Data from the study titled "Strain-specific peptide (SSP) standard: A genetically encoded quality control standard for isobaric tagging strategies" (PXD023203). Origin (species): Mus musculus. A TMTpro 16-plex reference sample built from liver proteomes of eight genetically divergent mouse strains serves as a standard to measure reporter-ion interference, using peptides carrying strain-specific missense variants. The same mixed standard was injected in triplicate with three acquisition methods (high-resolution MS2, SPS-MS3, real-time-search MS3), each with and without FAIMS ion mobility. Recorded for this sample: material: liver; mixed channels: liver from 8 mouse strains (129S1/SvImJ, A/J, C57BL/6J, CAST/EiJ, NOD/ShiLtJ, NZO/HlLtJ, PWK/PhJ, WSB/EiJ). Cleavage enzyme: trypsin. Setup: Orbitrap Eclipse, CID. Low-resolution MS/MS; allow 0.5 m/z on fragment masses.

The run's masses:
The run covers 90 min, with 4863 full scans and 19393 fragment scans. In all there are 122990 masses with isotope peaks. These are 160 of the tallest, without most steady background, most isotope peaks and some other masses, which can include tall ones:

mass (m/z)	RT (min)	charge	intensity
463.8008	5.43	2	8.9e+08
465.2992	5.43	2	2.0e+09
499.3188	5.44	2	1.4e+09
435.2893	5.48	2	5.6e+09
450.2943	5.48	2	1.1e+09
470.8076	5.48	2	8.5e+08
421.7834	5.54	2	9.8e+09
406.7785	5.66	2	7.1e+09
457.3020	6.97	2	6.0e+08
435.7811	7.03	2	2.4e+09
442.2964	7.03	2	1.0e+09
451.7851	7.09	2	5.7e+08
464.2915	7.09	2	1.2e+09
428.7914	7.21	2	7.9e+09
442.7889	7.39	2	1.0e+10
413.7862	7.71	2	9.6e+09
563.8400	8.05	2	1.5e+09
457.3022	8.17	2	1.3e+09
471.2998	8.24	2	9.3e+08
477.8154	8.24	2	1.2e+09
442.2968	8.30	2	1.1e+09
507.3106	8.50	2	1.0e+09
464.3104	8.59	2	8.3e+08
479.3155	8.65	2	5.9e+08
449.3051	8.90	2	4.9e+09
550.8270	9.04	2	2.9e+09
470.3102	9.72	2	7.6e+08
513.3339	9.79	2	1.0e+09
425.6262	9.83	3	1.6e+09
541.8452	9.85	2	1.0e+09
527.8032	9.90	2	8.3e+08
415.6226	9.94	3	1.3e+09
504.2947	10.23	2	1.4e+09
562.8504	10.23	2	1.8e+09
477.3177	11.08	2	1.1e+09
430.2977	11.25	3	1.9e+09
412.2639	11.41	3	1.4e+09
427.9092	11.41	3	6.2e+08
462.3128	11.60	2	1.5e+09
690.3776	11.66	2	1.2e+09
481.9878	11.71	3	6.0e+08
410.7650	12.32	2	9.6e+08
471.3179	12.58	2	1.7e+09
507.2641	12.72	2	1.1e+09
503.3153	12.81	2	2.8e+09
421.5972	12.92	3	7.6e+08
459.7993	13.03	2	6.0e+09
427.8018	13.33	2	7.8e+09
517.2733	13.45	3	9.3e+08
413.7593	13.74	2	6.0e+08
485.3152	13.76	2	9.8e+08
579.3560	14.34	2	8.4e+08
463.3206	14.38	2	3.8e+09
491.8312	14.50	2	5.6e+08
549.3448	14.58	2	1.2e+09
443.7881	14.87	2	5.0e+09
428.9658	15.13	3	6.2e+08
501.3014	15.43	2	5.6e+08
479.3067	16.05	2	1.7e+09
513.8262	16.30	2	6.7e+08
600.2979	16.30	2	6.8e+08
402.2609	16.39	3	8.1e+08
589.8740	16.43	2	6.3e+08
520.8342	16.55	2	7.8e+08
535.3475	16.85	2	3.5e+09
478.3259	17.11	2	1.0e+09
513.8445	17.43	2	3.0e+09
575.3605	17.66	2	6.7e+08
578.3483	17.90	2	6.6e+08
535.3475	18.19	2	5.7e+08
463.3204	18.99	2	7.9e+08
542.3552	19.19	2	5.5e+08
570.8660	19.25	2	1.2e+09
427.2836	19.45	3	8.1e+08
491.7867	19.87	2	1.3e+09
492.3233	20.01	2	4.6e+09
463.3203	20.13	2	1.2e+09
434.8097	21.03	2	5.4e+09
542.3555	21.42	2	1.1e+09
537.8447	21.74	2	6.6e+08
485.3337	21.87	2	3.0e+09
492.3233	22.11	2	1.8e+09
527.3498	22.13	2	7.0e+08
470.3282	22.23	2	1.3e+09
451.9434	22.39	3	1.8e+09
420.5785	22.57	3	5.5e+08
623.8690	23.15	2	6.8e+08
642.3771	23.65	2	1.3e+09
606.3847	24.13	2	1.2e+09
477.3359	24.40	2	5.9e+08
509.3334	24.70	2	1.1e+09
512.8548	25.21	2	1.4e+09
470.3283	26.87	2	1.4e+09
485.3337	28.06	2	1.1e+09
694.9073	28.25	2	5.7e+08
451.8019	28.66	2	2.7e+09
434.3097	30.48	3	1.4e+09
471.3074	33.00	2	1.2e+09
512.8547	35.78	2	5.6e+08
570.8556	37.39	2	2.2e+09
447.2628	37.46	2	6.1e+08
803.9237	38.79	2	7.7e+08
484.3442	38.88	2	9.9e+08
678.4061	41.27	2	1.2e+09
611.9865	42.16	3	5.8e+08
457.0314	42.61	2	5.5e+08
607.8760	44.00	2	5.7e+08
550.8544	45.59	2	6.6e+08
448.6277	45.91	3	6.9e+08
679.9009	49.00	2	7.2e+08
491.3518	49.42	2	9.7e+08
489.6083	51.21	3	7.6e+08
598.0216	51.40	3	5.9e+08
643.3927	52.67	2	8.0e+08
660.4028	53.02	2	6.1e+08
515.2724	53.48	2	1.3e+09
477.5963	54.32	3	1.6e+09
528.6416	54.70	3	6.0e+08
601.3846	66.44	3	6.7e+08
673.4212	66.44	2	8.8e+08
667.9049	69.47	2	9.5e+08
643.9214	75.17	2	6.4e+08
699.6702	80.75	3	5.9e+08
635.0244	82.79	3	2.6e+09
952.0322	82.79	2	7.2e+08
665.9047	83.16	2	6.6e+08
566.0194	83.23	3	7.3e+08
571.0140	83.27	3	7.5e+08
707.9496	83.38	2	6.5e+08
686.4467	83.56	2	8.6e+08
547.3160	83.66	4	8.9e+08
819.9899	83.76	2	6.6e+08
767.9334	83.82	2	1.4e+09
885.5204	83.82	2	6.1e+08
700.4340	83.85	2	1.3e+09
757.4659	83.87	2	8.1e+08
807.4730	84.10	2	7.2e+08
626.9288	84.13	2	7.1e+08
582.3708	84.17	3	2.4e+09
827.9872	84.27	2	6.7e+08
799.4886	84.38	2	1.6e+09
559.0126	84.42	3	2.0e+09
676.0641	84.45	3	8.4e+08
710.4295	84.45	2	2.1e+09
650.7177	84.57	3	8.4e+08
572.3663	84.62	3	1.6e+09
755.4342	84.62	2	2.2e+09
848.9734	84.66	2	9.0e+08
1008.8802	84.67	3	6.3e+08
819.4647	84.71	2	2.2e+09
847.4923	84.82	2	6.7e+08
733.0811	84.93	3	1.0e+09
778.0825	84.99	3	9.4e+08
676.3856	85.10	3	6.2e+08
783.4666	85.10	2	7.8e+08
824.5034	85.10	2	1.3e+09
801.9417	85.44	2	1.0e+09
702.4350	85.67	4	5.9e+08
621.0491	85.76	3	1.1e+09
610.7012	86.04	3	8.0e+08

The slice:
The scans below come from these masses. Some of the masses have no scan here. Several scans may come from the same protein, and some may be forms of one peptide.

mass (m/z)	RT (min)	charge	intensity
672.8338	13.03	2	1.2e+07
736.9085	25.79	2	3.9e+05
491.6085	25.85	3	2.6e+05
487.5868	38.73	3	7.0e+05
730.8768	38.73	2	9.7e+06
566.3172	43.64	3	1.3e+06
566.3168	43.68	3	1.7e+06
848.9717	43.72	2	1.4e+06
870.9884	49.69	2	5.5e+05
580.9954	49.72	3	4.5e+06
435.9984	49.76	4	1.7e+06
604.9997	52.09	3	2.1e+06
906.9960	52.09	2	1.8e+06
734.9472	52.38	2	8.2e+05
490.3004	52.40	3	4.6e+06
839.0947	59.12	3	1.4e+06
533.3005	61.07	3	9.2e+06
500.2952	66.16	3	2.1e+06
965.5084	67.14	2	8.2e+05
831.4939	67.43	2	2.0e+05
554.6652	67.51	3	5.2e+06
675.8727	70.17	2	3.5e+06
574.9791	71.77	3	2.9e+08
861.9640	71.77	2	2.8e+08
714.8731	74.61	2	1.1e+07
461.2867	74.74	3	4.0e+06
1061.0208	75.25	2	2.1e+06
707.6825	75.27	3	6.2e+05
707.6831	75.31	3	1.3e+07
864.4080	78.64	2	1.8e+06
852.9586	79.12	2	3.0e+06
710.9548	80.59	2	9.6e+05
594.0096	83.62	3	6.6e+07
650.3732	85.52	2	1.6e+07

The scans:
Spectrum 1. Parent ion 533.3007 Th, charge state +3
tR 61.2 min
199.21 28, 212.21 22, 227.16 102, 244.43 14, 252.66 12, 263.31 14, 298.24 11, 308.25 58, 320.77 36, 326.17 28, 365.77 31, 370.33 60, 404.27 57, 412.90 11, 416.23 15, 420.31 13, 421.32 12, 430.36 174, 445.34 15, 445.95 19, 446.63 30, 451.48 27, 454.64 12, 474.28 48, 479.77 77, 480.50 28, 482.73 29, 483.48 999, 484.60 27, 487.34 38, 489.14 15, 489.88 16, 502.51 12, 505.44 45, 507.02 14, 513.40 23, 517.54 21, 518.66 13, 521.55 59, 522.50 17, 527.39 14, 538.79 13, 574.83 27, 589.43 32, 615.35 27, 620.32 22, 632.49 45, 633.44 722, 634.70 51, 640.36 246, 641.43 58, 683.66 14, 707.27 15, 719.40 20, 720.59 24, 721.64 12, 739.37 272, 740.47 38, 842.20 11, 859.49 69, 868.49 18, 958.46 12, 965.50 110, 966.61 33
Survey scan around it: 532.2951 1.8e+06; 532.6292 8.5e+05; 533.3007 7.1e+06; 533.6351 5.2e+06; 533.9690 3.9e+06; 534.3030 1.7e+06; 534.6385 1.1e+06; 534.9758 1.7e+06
Fragment annotation:
640.36,y6
320.77,y6++
739.37,y7 +V
370.33,y7++
868.49,y8 +E
965.50,y9 +P
483.48,y9++
404.27,b1 +[TMTpro]-V
505.44,b2 +T
633.44,b3 +Q
859.49,b5 +PE
430.36,b5++
479.77,b6++ +V
474.28,y9-H2O++
487.34,b2-H2O
615.35,b3-H2O
641.43,y6 isotope
740.47,y7 isotope
966.61,y9 isotope
Ranking:
1. [TMTpro]-VTQPEVDT[Dehydrated]PLGR: moderate
2. [TMTpro]-VTQPEVD[Dehydrated]TPLGR: very weak
Too few site-determining ions to place the modification firmly.

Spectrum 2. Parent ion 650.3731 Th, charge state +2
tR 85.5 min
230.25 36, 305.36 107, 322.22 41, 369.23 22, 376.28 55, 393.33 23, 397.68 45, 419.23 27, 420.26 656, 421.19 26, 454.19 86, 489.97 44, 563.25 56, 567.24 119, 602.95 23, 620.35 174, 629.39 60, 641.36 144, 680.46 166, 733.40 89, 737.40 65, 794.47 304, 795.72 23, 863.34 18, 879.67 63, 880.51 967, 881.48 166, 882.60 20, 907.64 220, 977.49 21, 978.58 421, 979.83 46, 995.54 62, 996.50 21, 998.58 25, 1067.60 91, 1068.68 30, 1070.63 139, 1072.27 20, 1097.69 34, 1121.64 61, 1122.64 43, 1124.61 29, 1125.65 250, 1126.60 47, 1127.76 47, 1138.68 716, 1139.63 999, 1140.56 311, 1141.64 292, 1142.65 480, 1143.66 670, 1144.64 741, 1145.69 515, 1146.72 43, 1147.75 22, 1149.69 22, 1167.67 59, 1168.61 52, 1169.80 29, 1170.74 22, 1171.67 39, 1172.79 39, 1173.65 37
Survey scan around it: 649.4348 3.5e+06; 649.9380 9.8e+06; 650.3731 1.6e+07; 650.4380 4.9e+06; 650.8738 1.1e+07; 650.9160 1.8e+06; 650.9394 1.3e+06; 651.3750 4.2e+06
Fragment annotation:
322.22,y2 +FR
393.33,y3 +A
563.25,y5 +GL
620.35,y6 +G
733.40,y7 +L
880.51,y8 +F
420.26,b1 +[TMTpro]-D
567.24,b2 +F
680.46,b3 +L
737.40,b4 +G
794.47,b5 +G
907.64,b6 +L
978.58,b7 +A
1125.65,b8 +F
376.28,y3-NH3
1097.69,a8
641.36,precursor-H2O++
421.19,b1 isotope
881.48,y8 isotope
1126.60,b8 isotope
Ranking:
1. [TMTpro]-DFLGGLAFR: very strong

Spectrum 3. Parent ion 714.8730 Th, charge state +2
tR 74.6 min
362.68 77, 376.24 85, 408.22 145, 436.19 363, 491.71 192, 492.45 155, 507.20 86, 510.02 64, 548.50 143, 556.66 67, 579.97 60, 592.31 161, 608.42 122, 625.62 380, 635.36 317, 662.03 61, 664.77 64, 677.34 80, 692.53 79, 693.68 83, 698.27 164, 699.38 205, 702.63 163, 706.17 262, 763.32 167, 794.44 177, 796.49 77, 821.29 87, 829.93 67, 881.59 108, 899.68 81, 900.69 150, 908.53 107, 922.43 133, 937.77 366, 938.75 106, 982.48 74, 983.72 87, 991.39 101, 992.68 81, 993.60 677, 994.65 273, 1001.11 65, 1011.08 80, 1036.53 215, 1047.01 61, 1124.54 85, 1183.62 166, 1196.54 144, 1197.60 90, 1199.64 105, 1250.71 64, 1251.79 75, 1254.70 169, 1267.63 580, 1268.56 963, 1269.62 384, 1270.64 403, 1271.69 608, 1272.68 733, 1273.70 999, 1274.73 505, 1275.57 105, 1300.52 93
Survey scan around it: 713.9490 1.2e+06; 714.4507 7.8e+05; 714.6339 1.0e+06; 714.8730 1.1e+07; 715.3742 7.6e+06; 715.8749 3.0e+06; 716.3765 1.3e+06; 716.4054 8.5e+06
Fragment annotation:
608.42,y5
794.44,y6 +W
922.43,y7 +Q
993.60,y8 +A
436.19,b1 +[TMTpro]-M
507.20,b2 +A
635.36,b3 +Q
908.53,b5 +WS
1036.53,b6 +Q
1183.62,b7 +F
1254.70,b8 +A
376.24,y3-NH3
408.22,a1
706.17,precursor-H2O++
994.65,y8 isotope
Ranking:
1. [TMTpro]-MAQWSQFAR: very strong

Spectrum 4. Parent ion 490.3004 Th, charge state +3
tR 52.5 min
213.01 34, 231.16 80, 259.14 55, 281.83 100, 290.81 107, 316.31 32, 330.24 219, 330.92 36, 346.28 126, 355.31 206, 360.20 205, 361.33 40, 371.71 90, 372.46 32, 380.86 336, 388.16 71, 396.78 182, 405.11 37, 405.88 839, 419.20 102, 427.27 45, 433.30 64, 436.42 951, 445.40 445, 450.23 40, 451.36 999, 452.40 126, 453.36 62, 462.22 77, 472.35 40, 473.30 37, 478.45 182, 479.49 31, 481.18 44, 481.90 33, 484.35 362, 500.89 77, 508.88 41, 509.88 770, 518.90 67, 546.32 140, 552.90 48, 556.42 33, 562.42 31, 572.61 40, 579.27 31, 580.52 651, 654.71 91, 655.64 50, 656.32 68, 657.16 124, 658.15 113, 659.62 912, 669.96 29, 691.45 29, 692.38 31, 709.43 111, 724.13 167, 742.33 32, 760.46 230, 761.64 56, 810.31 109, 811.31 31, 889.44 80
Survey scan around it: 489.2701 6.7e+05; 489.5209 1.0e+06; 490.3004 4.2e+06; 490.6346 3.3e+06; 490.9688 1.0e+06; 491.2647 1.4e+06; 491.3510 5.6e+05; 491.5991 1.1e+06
Fragment annotation:
451.36,y1 +K[TMTpro]
580.52,y2 +E
290.81,y2++
709.43,y3 +E
355.31,y3++
810.31,y4 +T
405.88,y4++
518.90,y6++ +LI
546.32,b2 +[TMTpro]-QL
659.62,b3 +I
760.46,b4 +T
380.86,b4++
889.44,b5 +E
445.40,b5++
509.88,b6++ +E
562.42,y2-H2O
691.45,y3-H2O
692.38,y3-NH3
396.78,y4-H2O++
371.71,b4-H2O++
436.42,b5-H2O++
484.35,precursor-H2O+++
452.40,y1 isotope
761.64,b4 isotope
811.31,y4 isotope
Ranking:
1. [TMTpro]-QLITEEK[TMTpro]: very strong

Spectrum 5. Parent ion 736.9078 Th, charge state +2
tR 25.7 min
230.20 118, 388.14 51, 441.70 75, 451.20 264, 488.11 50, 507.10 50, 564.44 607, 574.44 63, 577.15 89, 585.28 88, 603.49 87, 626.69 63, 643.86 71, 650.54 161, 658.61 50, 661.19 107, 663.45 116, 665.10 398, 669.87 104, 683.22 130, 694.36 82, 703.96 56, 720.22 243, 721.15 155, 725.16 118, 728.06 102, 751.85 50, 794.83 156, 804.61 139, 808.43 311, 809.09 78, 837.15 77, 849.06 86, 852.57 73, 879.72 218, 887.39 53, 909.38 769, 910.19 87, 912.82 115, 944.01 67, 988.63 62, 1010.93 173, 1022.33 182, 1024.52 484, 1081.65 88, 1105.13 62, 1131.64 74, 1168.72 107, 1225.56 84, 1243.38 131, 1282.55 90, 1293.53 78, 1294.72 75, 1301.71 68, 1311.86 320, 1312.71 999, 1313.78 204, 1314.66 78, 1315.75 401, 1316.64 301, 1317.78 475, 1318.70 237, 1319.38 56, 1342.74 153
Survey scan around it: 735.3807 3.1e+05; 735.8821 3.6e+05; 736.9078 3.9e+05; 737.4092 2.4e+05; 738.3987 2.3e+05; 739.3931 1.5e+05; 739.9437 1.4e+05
Fragment annotation:
451.20,y1 +K[TMTpro]
564.44,y2 +L
808.43,y4 +ED
1081.65,y7 +ASD
665.10,b4
909.38,b6 +ED
1022.33,b7 +L
728.06,precursor-H2O++
910.19,b6 isotope
Ranking:
1. [TMTpro]-SASDEDLK[TMTpro]: very strong

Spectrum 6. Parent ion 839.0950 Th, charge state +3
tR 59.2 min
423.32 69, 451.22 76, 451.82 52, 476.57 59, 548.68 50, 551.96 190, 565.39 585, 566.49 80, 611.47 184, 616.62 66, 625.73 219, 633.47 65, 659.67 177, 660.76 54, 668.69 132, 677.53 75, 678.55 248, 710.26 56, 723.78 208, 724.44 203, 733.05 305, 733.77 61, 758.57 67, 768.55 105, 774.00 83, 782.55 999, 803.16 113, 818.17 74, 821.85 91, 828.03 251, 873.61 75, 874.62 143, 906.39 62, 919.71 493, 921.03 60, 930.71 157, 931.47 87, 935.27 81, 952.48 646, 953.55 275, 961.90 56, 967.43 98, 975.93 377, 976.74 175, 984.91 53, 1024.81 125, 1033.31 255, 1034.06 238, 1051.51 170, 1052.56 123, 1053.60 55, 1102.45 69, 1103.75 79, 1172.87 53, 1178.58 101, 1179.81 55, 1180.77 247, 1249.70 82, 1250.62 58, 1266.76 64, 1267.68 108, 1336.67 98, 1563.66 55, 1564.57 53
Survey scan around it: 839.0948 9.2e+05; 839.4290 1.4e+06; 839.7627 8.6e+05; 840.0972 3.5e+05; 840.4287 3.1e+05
Fragment annotation:
451.22,y1 +K[TMTpro]
565.39,y2 +N
678.55,y3 +L
952.48,y5 +NC[Carbamidomethyl]
1051.51,y6 +V
1266.76,y8 +SQ
758.57,b4
423.32,b5++ +S
1102.45,b7 +EQ
551.96,b7++
1249.70,b8 +F
1336.67,b9 +S
668.69,b9++
733.05,b10++ +Q
1563.66,b11 +V
782.55,b11++
919.71,b13++ +NC[Carbamidomethyl]
975.93,b14++ +L
1033.31,b15++ +N
723.78,b10-H2O++
967.43,b14-NH3++ or b14-H2O++
566.49,y2 isotope
953.55,y5 isotope
1052.56,y6 isotope
1250.62,b8 isotope
1564.57,b11 isotope
Ranking:
1. [TMTpro]-GQHMSEQFSQVNC[Carbamidomethyl]LNK[TMTpro]: very strong

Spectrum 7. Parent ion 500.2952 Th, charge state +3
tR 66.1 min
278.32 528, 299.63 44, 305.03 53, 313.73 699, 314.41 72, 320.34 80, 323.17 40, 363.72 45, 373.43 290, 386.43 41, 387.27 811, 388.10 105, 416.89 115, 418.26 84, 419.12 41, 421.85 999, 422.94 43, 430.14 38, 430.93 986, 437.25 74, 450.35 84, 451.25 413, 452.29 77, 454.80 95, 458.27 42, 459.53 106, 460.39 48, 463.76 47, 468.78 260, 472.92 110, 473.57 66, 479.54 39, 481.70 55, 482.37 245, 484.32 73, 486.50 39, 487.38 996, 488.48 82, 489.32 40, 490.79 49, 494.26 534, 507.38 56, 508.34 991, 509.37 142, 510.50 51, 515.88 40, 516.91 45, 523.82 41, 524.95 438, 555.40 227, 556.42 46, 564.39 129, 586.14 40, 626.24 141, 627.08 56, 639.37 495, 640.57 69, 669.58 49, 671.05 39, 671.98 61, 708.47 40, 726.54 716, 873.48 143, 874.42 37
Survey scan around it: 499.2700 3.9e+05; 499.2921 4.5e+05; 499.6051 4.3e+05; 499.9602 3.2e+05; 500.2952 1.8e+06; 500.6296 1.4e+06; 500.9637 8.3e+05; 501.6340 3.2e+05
Fragment annotation:
451.25,y1 +K[TMTpro]
508.34,y2 +G
639.37,y3 +M
320.34,y3++
726.54,y4 +S
363.72,y4++
873.48,y5 +F
437.25,y5++
472.92,y6++ +A
418.26,b1 +[TMTpro]-L
555.40,b2 +H
278.32,b2++
313.73,b3++ +A
387.27,b4++ +F
430.93,b5++ +S
524.95,b7++ +MG
421.85,b5-H2O++
487.38,b6-H2O++
494.26,precursor-H2O+++
452.29,y1 isotope
509.37,y2 isotope
556.42,b2 isotope
874.42,y5 isotope
Ranking:
1. [TMTpro]-LHAFSMGK[TMTpro]: very strong

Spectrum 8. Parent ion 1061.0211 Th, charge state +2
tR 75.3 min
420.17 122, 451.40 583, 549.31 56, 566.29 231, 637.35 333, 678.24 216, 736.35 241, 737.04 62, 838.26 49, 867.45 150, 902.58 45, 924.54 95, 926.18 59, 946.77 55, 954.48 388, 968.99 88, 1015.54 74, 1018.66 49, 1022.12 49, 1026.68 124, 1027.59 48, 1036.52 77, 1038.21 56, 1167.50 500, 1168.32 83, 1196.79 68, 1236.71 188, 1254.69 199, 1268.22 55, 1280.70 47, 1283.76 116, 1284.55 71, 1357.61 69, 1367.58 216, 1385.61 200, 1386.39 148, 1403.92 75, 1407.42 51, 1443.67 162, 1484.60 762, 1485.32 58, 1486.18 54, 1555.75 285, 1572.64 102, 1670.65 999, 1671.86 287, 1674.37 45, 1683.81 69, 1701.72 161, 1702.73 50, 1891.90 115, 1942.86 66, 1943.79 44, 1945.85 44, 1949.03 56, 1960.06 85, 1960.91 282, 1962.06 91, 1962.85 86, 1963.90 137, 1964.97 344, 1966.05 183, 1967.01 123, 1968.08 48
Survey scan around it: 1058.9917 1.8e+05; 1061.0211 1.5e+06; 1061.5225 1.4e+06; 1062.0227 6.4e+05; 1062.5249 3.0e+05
Fragment annotation:
451.40,y1 +K[TMTpro]
566.29,y2 +D
637.35,y3 +A
736.35,y4 +V
867.45,y5 +M
954.48,y6 +S
1283.76,y9 +SEL
1443.67,y10 +C[Carbamidomethyl]
1572.64,y11 +E
1701.72,y12 +E
420.17,b1 +[TMTpro]-D
678.24,b3 +EE
838.26,b4 +C[Carbamidomethyl]
1167.50,b7 +SEL
1254.69,b8 +S
1385.61,b9 +M
1484.60,b10 +V
1555.75,b11 +A
1670.65,b12 +D
1683.81,y12-H2O
1036.52,b6-H2O
1367.58,b9-H2O
1357.61,a9
1168.32,b7 isotope
1702.73,y12 isotope
Ranking:
1. [TMTpro]-DEEC[Carbamidomethyl]SELSMVADK[TMTpro]: very strong

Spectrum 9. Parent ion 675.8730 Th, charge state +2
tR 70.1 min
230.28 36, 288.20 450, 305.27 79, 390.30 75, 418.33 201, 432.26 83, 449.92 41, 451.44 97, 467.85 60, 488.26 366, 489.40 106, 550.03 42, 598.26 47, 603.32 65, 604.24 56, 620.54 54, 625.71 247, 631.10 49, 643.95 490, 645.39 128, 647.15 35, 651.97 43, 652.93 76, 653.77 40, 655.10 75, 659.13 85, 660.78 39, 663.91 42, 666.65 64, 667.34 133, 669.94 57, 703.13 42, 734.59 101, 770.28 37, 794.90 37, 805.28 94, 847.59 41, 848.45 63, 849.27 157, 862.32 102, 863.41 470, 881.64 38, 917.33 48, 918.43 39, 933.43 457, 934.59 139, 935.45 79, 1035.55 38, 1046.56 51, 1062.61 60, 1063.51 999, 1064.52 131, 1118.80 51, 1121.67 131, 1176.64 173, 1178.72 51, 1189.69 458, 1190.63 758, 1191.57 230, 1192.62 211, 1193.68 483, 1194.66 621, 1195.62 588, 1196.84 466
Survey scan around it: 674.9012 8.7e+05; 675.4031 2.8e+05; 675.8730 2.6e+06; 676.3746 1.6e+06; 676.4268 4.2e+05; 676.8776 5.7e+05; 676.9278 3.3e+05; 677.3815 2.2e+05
Fragment annotation:
288.20,y2 +IR
488.26,y4 +AE
862.32,y7 +NME
933.43,y8 +A
418.33,b1 +[TMTpro]-L
603.32,b3 +AN
734.59,b4 +M
863.41,b5 +E
1063.51,b7 +AE
1176.64,b8 +I
1046.56,b7-NH3
390.30,a1
1035.55,a7
1064.52,b7 isotope
Ranking:
1. [TMTpro]-LANMEAEIR: very strong

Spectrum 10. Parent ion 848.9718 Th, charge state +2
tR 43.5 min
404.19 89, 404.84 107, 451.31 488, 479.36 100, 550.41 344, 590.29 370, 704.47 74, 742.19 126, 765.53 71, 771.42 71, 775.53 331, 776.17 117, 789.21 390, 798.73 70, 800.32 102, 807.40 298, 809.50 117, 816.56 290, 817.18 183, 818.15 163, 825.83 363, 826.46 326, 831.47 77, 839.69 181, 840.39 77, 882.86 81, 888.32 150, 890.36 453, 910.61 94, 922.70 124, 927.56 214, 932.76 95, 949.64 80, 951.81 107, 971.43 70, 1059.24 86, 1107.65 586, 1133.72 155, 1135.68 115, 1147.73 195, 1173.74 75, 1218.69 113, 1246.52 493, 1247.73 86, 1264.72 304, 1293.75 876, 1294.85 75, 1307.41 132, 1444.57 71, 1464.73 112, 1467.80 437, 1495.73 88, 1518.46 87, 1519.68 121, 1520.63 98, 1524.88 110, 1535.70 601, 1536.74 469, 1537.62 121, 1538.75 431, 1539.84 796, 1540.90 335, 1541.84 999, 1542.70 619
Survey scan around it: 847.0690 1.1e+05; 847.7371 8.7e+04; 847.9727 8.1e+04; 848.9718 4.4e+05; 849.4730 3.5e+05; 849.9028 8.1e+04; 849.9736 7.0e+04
Fragment annotation:
451.31,y1 +K[TMTpro]
807.40,y4 +S[Formyl]QI
922.70,y5 +D
1107.65,y7 +NA
1293.75,y9 +GE
404.19,b1 +[TMTpro]-V
590.29,b3 +GE
704.47,b4 +N
775.53,b5 +A
890.36,b6 +D
1133.72,b8 +S[Formyl]Q
1246.52,b9 +I
1218.69,y8-H2O or a9
1294.85,y9 isotope
Ranking:
1. [TMTpro]-VGENADS[Formyl]QIK[TMTpro]: strong

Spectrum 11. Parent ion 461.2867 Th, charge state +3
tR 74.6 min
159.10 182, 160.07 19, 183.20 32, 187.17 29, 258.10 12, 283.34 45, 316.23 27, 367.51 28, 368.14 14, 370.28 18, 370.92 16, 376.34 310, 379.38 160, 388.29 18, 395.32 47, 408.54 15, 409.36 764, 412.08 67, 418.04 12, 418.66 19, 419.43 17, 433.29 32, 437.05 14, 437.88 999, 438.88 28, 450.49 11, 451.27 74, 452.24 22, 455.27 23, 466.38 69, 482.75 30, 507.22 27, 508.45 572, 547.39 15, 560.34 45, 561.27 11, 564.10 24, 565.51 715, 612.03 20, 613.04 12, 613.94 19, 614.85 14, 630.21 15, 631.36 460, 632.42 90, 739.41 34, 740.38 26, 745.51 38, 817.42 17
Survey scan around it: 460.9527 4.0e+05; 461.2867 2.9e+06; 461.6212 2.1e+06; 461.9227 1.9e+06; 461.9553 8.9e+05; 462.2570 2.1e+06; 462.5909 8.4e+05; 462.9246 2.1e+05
Fragment annotation:
451.27,y1 +K[TMTpro]
508.45,y2 +G
565.51,y3 +G
283.34,y3++
412.08,y5++ +AW
560.34,b3 +[TMTpro]-ALA
631.36,b4 +A
316.23,b4++
409.36,b5++ +W
437.88,b6++ +G
466.38,b7++ +G
433.29,y1-H2O
376.34,b1 or y4++
159.10,imm W
452.24,y1 isotope
561.27,b3 isotope
632.42,b4 isotope
Ranking:
1. [TMTpro]-ALAAWGGK[TMTpro]: very strong

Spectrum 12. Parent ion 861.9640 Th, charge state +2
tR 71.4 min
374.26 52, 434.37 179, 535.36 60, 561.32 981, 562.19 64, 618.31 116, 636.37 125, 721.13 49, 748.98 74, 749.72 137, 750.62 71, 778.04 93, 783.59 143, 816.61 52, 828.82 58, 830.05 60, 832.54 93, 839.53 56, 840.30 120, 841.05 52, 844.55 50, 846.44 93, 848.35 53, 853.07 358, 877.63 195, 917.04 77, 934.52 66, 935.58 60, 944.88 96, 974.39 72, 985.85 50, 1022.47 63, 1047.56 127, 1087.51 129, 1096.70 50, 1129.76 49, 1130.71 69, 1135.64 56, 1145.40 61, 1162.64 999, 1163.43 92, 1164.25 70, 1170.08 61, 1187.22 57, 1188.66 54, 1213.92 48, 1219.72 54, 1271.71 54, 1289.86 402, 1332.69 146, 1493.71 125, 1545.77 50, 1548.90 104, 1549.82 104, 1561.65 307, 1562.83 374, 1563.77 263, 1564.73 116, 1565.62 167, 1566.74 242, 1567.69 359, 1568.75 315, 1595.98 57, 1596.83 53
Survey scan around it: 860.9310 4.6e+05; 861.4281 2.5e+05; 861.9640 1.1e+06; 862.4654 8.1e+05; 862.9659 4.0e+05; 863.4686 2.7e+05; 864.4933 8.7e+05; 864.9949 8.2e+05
Fragment annotation:
561.32,y5
846.44,y8 +GLD
974.39,y9 +Q
1087.51,y10 +I
1188.66,y11 +T
1289.86,y12 +T
434.37,b1 +[TMTpro]-E
535.36,b2 +T
636.37,b3 +T
749.72,b4 +I
877.63,b5 +Q
934.52,b6 +G
1047.56,b7 +L
1162.64,b8 +D
1219.72,b9 +G
1332.69,b10 +L
1548.90,b12 +SE
374.26,y3-NH3
1271.71,y12-H2O
618.31,b3-H2O
853.07,precursor-H2O++
562.19,y5 isotope
750.62,b4 isotope
1549.82,b12 isotope
Ranking:
1. [TMTpro]-ETTIQGLDGLSER: very strong

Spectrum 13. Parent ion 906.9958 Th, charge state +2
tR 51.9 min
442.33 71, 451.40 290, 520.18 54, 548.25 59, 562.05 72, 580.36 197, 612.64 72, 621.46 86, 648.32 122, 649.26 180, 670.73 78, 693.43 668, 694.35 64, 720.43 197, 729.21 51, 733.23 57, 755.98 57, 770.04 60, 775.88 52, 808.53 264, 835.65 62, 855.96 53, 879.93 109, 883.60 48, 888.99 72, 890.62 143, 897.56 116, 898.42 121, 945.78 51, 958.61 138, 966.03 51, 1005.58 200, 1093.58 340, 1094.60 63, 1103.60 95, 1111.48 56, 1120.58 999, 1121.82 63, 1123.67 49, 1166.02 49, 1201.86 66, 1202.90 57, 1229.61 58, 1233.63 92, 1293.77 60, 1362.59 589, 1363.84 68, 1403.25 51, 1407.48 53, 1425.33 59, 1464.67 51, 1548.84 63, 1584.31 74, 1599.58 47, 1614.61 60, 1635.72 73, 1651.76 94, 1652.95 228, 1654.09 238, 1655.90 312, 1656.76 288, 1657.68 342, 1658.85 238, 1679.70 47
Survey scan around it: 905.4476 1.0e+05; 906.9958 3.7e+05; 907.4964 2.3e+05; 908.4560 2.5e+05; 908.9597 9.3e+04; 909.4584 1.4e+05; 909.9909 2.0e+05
Fragment annotation:
451.40,y1 +K[TMTpro]
580.36,y2 +E
693.43,y3 +L
808.53,y4 +D
1093.58,y7 +GEV
1293.77,y9 +EA
520.18,b2 +[TMTpro]-TN
649.26,b3 +E
720.43,b4 +A
1005.58,b7 +GEV
1120.58,b8 +D
1233.63,b9 +L
1362.59,b10 +E
1103.60,b8-NH3
621.46,a3
694.35,y3 isotope
1094.60,y7 isotope
Ranking:
1. [TMTpro]-TNEAGEVDLEK[TMTpro]: very strong

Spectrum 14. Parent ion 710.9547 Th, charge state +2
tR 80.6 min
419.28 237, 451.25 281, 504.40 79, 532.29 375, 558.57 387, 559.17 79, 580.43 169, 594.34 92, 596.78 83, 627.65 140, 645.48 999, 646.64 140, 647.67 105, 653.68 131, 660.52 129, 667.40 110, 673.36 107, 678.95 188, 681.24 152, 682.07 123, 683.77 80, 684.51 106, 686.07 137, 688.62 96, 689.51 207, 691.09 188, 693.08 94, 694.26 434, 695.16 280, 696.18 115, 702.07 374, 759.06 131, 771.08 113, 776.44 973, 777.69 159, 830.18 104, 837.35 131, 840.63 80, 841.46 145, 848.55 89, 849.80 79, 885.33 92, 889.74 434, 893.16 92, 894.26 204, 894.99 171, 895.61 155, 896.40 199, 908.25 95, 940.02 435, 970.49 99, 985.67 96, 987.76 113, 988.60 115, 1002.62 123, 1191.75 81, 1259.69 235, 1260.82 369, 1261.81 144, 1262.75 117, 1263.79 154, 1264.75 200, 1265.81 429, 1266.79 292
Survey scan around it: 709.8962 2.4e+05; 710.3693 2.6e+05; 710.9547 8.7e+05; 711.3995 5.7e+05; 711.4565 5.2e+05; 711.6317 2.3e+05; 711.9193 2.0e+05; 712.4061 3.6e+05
Fragment annotation:
451.25,y1 +K[TMTpro]
580.43,y2 +E
776.44,y4 +PV
889.74,y5 +L
1002.62,y6 +I
419.28,b1 +[TMTpro]-N
532.29,b2 +I
645.48,b3 +L
841.46,b5 +PV
970.49,b6 +E
504.40,a2
702.07,precursor-H2O++
646.64,b3 isotope
Ranking:
1. [TMTpro]-NILPVEK[TMTpro]: very strong

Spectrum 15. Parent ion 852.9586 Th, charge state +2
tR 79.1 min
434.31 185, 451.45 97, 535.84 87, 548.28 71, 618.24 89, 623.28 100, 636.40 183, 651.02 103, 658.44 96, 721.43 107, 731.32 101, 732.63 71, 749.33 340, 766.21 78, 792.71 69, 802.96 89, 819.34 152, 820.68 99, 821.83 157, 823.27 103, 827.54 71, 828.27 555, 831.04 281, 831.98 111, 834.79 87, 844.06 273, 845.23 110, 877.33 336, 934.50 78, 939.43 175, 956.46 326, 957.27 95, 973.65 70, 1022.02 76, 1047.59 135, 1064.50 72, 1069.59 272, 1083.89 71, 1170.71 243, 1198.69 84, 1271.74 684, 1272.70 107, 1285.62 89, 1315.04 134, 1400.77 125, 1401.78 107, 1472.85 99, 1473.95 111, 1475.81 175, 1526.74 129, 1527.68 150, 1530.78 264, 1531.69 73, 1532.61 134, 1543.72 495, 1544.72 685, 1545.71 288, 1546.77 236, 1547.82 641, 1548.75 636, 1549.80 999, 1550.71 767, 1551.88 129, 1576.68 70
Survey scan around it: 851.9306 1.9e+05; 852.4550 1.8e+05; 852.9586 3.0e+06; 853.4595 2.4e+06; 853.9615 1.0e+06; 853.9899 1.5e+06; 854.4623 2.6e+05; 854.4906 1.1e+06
Compared with scan 12, this peptide measures about 18.01 Da lighter. Recurring here: scan 12's b1, b3, b4, b5, b6 and b7. Moved by the same mass: scan 12's b12 to 1530.78, y8 to 828.27, y9 to 956.46, y10 to 1069.59, y11 to 1170.71.
Fragment annotation:
658.44,y6
828.27,y8 +GL
956.46,y9 +Q
1069.59,y10 +I
1170.71,y11 +T
1271.74,y12 +T
434.31,b1 +[TMTpro]-E
636.40,b3 +TT
749.33,b4 +I
877.33,b5 +Q
934.50,b6 +G
1047.59,b7 +L
1530.78,b12
939.43,y9-NH3
618.24,b3-H2O
731.32,b4-H2O
721.43,a4
844.06,precursor-H2O++
957.27,y9 isotope
1272.70,y12 isotope
1531.69,b12 isotope
Ranking:
1. [TMTpro]-ETTIQGLD[Dehydrated]GLSER: moderate
2. [TMTpro]-ETTIQGLDGLS[Dehydrated]ER: very weak
Too few site-determining ions to place the modification firmly.

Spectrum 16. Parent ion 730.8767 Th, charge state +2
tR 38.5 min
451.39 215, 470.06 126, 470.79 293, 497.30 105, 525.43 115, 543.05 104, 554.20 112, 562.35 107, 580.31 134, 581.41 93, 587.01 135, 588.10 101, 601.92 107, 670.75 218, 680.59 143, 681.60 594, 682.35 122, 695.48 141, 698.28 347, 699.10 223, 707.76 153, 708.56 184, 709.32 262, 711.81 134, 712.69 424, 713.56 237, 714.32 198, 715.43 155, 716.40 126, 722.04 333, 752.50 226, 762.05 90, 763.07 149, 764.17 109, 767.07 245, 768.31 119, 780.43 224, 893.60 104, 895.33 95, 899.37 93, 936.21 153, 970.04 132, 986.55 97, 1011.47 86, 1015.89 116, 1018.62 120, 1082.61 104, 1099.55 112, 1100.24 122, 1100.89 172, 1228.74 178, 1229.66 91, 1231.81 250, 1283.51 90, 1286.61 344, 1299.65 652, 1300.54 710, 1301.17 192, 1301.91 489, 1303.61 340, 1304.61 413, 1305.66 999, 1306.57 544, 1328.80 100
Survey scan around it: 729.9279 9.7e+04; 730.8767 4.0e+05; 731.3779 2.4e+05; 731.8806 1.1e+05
Fragment annotation:
562.35,y5
709.32,y6 +F
780.43,y7 +A
1099.55,y10 +YGV
525.43,b2 +[TMTpro]-GY
681.60,b4 +GV
752.50,b5 +A
899.37,b6 +F
986.55,b7 +S
1286.61,b10 +NGE
497.30,a2
1082.61,b8-H2O or y10-NH3
722.04,precursor-H2O++
Ranking:
1. [TMTpro]-GYGVAFSNGER: very strong

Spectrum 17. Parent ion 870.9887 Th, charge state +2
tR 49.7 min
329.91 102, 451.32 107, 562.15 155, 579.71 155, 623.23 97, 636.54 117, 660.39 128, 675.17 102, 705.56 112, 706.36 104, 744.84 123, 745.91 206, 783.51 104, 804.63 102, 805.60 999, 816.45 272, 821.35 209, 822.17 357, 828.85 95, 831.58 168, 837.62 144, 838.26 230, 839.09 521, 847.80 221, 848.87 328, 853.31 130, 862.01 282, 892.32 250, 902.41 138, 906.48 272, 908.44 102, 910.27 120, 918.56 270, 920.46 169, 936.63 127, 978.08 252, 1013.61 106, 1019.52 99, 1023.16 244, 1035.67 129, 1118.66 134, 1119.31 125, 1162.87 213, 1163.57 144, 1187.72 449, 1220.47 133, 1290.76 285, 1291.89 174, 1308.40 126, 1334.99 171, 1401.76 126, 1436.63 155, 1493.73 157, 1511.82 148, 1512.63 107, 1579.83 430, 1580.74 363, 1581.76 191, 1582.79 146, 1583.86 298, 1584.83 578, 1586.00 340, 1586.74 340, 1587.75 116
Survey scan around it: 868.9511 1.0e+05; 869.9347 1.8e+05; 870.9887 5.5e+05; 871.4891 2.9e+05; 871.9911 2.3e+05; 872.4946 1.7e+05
Fragment annotation:
451.32,y1 +K[TMTpro]
579.71,y2 +Q
805.60,y4 +PE
906.48,y5 +T
1019.52,y6 +L
1187.72,y8 +PA
1334.99,y9 +F
936.63,b8
1162.87,b10 +PE
1290.76,b11 +Q
705.56,b6-NH3
918.56,b8-H2O
862.01,precursor-H2O++
1291.89,b11 isotope
Ranking:
1. [Acetyl]-AHRFPALTPEQK[TMTpro]: very strong

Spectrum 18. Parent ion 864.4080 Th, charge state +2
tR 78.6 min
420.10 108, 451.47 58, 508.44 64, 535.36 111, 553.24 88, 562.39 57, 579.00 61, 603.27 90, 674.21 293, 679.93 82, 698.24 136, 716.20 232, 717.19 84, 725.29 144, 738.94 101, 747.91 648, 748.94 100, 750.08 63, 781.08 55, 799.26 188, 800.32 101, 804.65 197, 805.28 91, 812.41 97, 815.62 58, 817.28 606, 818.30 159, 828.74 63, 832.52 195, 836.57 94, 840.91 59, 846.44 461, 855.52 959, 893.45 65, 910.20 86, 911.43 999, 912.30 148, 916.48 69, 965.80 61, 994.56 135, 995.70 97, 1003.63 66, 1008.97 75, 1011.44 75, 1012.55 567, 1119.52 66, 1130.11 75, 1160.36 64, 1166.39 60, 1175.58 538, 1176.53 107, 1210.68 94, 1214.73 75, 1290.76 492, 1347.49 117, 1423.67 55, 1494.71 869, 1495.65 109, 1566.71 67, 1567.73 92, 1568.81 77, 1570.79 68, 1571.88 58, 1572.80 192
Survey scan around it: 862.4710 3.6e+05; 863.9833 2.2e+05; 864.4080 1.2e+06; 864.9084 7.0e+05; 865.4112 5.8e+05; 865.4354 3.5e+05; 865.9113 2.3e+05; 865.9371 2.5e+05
Fragment annotation:
553.24,y5
716.20,y6 +Y
817.28,y7 +T
916.48,y8 +V
1166.39,y10 +YS
562.39,b3 +[TMTpro]-AGE
725.29,b4 +Y
812.41,b5 +S
911.43,b6 +V
1012.55,b7 +T
1175.58,b8 +Y
1290.76,b9 +D
1347.49,b10 +G
1494.71,b11 +F
420.10,y4-H2O
698.24,y6-H2O
799.26,y7-H2O
893.45,b6-H2O
994.56,b7-H2O
855.52,precursor-H2O++
717.19,y6 isotope
800.32,y7-H2O isotope
818.30,y7 isotope
912.30,b6 isotope
995.70,b7-H2O isotope
1176.53,b8 isotope
1495.65,b11 isotope
Ranking:
1. [TMTpro]-AGEYSVTYDGFNT: very strong

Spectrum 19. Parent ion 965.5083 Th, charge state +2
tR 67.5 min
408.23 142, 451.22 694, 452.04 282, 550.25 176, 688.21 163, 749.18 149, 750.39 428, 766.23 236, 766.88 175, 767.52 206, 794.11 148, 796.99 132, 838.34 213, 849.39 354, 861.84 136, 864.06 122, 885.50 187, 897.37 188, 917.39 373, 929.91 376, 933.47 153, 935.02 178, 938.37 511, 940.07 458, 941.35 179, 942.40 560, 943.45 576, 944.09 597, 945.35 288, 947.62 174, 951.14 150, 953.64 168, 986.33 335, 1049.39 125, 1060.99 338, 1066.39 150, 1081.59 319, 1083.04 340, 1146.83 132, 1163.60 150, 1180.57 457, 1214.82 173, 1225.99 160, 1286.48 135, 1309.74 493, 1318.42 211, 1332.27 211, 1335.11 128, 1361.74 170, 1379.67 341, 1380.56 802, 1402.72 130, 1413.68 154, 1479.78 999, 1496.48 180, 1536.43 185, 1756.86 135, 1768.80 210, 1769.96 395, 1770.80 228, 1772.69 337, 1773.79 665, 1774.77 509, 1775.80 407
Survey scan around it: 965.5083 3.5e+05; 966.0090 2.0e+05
Fragment annotation:
451.22,y1 +K[TMTpro]
550.25,y2 +V
750.39,y4 +EA
849.39,y5 +V
1163.60,y8 +ANE
1379.67,y10 +S[Formyl]T
767.52,b4
838.34,b5 +A
1081.59,b7 +NE
1180.57,b8 +V
1309.74,b9 +E
1380.56,b10 +A
1479.78,b11 +V
1361.74,y10-H2O
749.18,b4-H2O
408.23,a1
452.04,y1 isotope
Ranking:
1. [TMTpro]-MDS[Formyl]TANEVEAVK[TMTpro]: weak
2. [TMTpro]-MDST[Formyl]ANEVEAVK[TMTpro]: weak
Too few site-determining ions to place the modification firmly.

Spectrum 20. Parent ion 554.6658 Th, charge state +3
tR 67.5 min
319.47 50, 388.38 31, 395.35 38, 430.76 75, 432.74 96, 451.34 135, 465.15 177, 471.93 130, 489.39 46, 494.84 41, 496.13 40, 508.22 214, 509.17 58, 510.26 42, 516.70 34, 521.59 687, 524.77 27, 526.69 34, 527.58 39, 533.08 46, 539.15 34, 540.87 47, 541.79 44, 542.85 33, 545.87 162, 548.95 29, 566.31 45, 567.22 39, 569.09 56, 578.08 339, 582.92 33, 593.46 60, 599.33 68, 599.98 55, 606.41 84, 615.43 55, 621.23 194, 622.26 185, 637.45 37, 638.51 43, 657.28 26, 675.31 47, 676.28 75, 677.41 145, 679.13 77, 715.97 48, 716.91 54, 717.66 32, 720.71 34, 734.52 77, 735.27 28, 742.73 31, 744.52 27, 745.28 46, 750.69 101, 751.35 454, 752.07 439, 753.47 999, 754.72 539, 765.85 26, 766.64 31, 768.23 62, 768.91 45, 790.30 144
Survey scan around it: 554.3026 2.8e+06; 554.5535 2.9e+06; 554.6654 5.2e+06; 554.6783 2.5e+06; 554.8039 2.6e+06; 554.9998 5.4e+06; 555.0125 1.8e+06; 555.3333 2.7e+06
Fragment annotation:
451.34,y1 +K[TMTpro]
637.45,y2 +W
734.52,y3 +P
675.31,b3 +[TMTpro]-C[Carbamidomethyl]PL
606.41,b7++
465.15,b1 or b5++
Ranking:
1. [TMTpro]-C[Carbamidomethyl]PLPRPWK[TMTpro]: strong

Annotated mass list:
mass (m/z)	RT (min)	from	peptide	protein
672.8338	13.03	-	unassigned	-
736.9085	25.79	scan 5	[TMTpro]-SASDEDLK[TMTpro]	Dnajb12
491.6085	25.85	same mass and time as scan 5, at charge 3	[TMTpro]-SASDEDLK[TMTpro]	Dnajb12
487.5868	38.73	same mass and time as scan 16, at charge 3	[TMTpro]-GYGVAFSNGER	Cyp2a12
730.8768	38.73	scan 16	[TMTpro]-GYGVAFSNGER	Cyp2a12
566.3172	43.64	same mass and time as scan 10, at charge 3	[TMTpro]-VGENADS[Formyl]QIK[TMTpro]	H1-0
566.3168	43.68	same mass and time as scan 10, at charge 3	[TMTpro]-VGENADS[Formyl]QIK[TMTpro]	H1-0
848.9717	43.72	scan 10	[TMTpro]-VGENADS[Formyl]QIK[TMTpro]	H1-0
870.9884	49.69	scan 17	[Acetyl]-AHRFPALTPEQK[TMTpro]	Aldob
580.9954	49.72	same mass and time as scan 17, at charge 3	[Acetyl]-AHRFPALTPEQK[TMTpro]	Aldob
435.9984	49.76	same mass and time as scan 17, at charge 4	[Acetyl]-AHRFPALTPEQK[TMTpro]	Aldob
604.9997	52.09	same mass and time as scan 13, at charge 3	[TMTpro]-TNEAGEVDLEK[TMTpro]	Acnat1 (or a close relative)
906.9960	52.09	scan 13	[TMTpro]-TNEAGEVDLEK[TMTpro]	Acnat1 (or a close relative)
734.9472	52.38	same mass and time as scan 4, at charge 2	[TMTpro]-QLITEEK[TMTpro]	Dpp4
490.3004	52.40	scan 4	[TMTpro]-QLITEEK[TMTpro]	Dpp4
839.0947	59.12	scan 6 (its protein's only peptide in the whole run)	[TMTpro]-GQHMSEQFSQVNC[Carbamidomethyl]LNK[TMTpro]	Gstt2 (rests on one peptide)
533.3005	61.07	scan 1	[TMTpro]-VTQPEVDT[Dehydrated]PLGR (site uncertain)	Ces3a
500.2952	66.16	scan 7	[TMTpro]-LHAFSMGK[TMTpro]	Mbl1
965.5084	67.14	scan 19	[TMTpro]-MDS[Formyl]TANEVEAVK[TMTpro] (site uncertain)	P4hb
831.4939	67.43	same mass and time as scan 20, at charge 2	[TMTpro]-C[Carbamidomethyl]PLPRPWK[TMTpro]	Aldob
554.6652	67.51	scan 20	[TMTpro]-C[Carbamidomethyl]PLPRPWK[TMTpro]	Aldob
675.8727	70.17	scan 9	[TMTpro]-LANMEAEIR	Mbl1
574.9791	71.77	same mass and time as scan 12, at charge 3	[TMTpro]-ETTIQGLDGLSER	Aldob
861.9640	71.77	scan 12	[TMTpro]-ETTIQGLDGLSER	Aldob
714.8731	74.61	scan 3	[TMTpro]-MAQWSQFAR	Ces3a (or a close relative)
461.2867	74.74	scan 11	[TMTpro]-ALAAWGGK[TMTpro]	Aldob
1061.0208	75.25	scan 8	[TMTpro]-DEEC[Carbamidomethyl]SELSMVADK[TMTpro]	Mup11 (or a close relative)
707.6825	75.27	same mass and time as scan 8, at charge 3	[TMTpro]-DEEC[Carbamidomethyl]SELSMVADK[TMTpro]	Mup11 (or a close relative)
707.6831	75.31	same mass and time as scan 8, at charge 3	[TMTpro]-DEEC[Carbamidomethyl]SELSMVADK[TMTpro]	Mup11 (or a close relative)
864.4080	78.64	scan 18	[TMTpro]-AGEYSVTYDGFNT	Mup11 (or a close relative)
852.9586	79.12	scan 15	[TMTpro]-ETTIQGLD[Dehydrated]GLSER (uncertain)	Aldob, if the peptide is right
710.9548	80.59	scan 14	[TMTpro]-NILPVEK[TMTpro]	Acnat1 (or a close relative)
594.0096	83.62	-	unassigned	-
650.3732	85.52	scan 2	[TMTpro]-DFLGGLAFR	Pah

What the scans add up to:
- Scans 1 and 3: 2 peptides of Carboxylesterase 3A (Ces3a, Q63880). These scans cover residues 34-45 and 497-505 of its 571 residues. 1 of the peptides could also come from a close relative.
- Scans 7 and 9: 2 peptides of Mannose-binding protein A (Mbl1, P39039). These scans cover residues 96-104 and 116-123 of its 239 residues.
- Scans 8 and 18: 2 peptides of Major urinary protein 11 (Mup11, P04938). These scans cover residues 80-92 and 96-108 of its 181 residues. Each could also come from a close relative.
- Scans 11, 12, 17 and 20: 4 peptides of Fructose-bisphosphate aldolase B (Aldob, Q91Y97). These scans cover residues 2-13, 122-134, 290-297 and 310-317 of its 364 residues. Scan 15 may belong here too.
- Scans 13 and 14: 2 peptides of Acyl-coenzyme A amino acid N-acyltransferase 1 (Acnat1, A2AKK5). These scans cover residues 53-63 and 306-312 of its 416 residues. Each could also come from a close relative.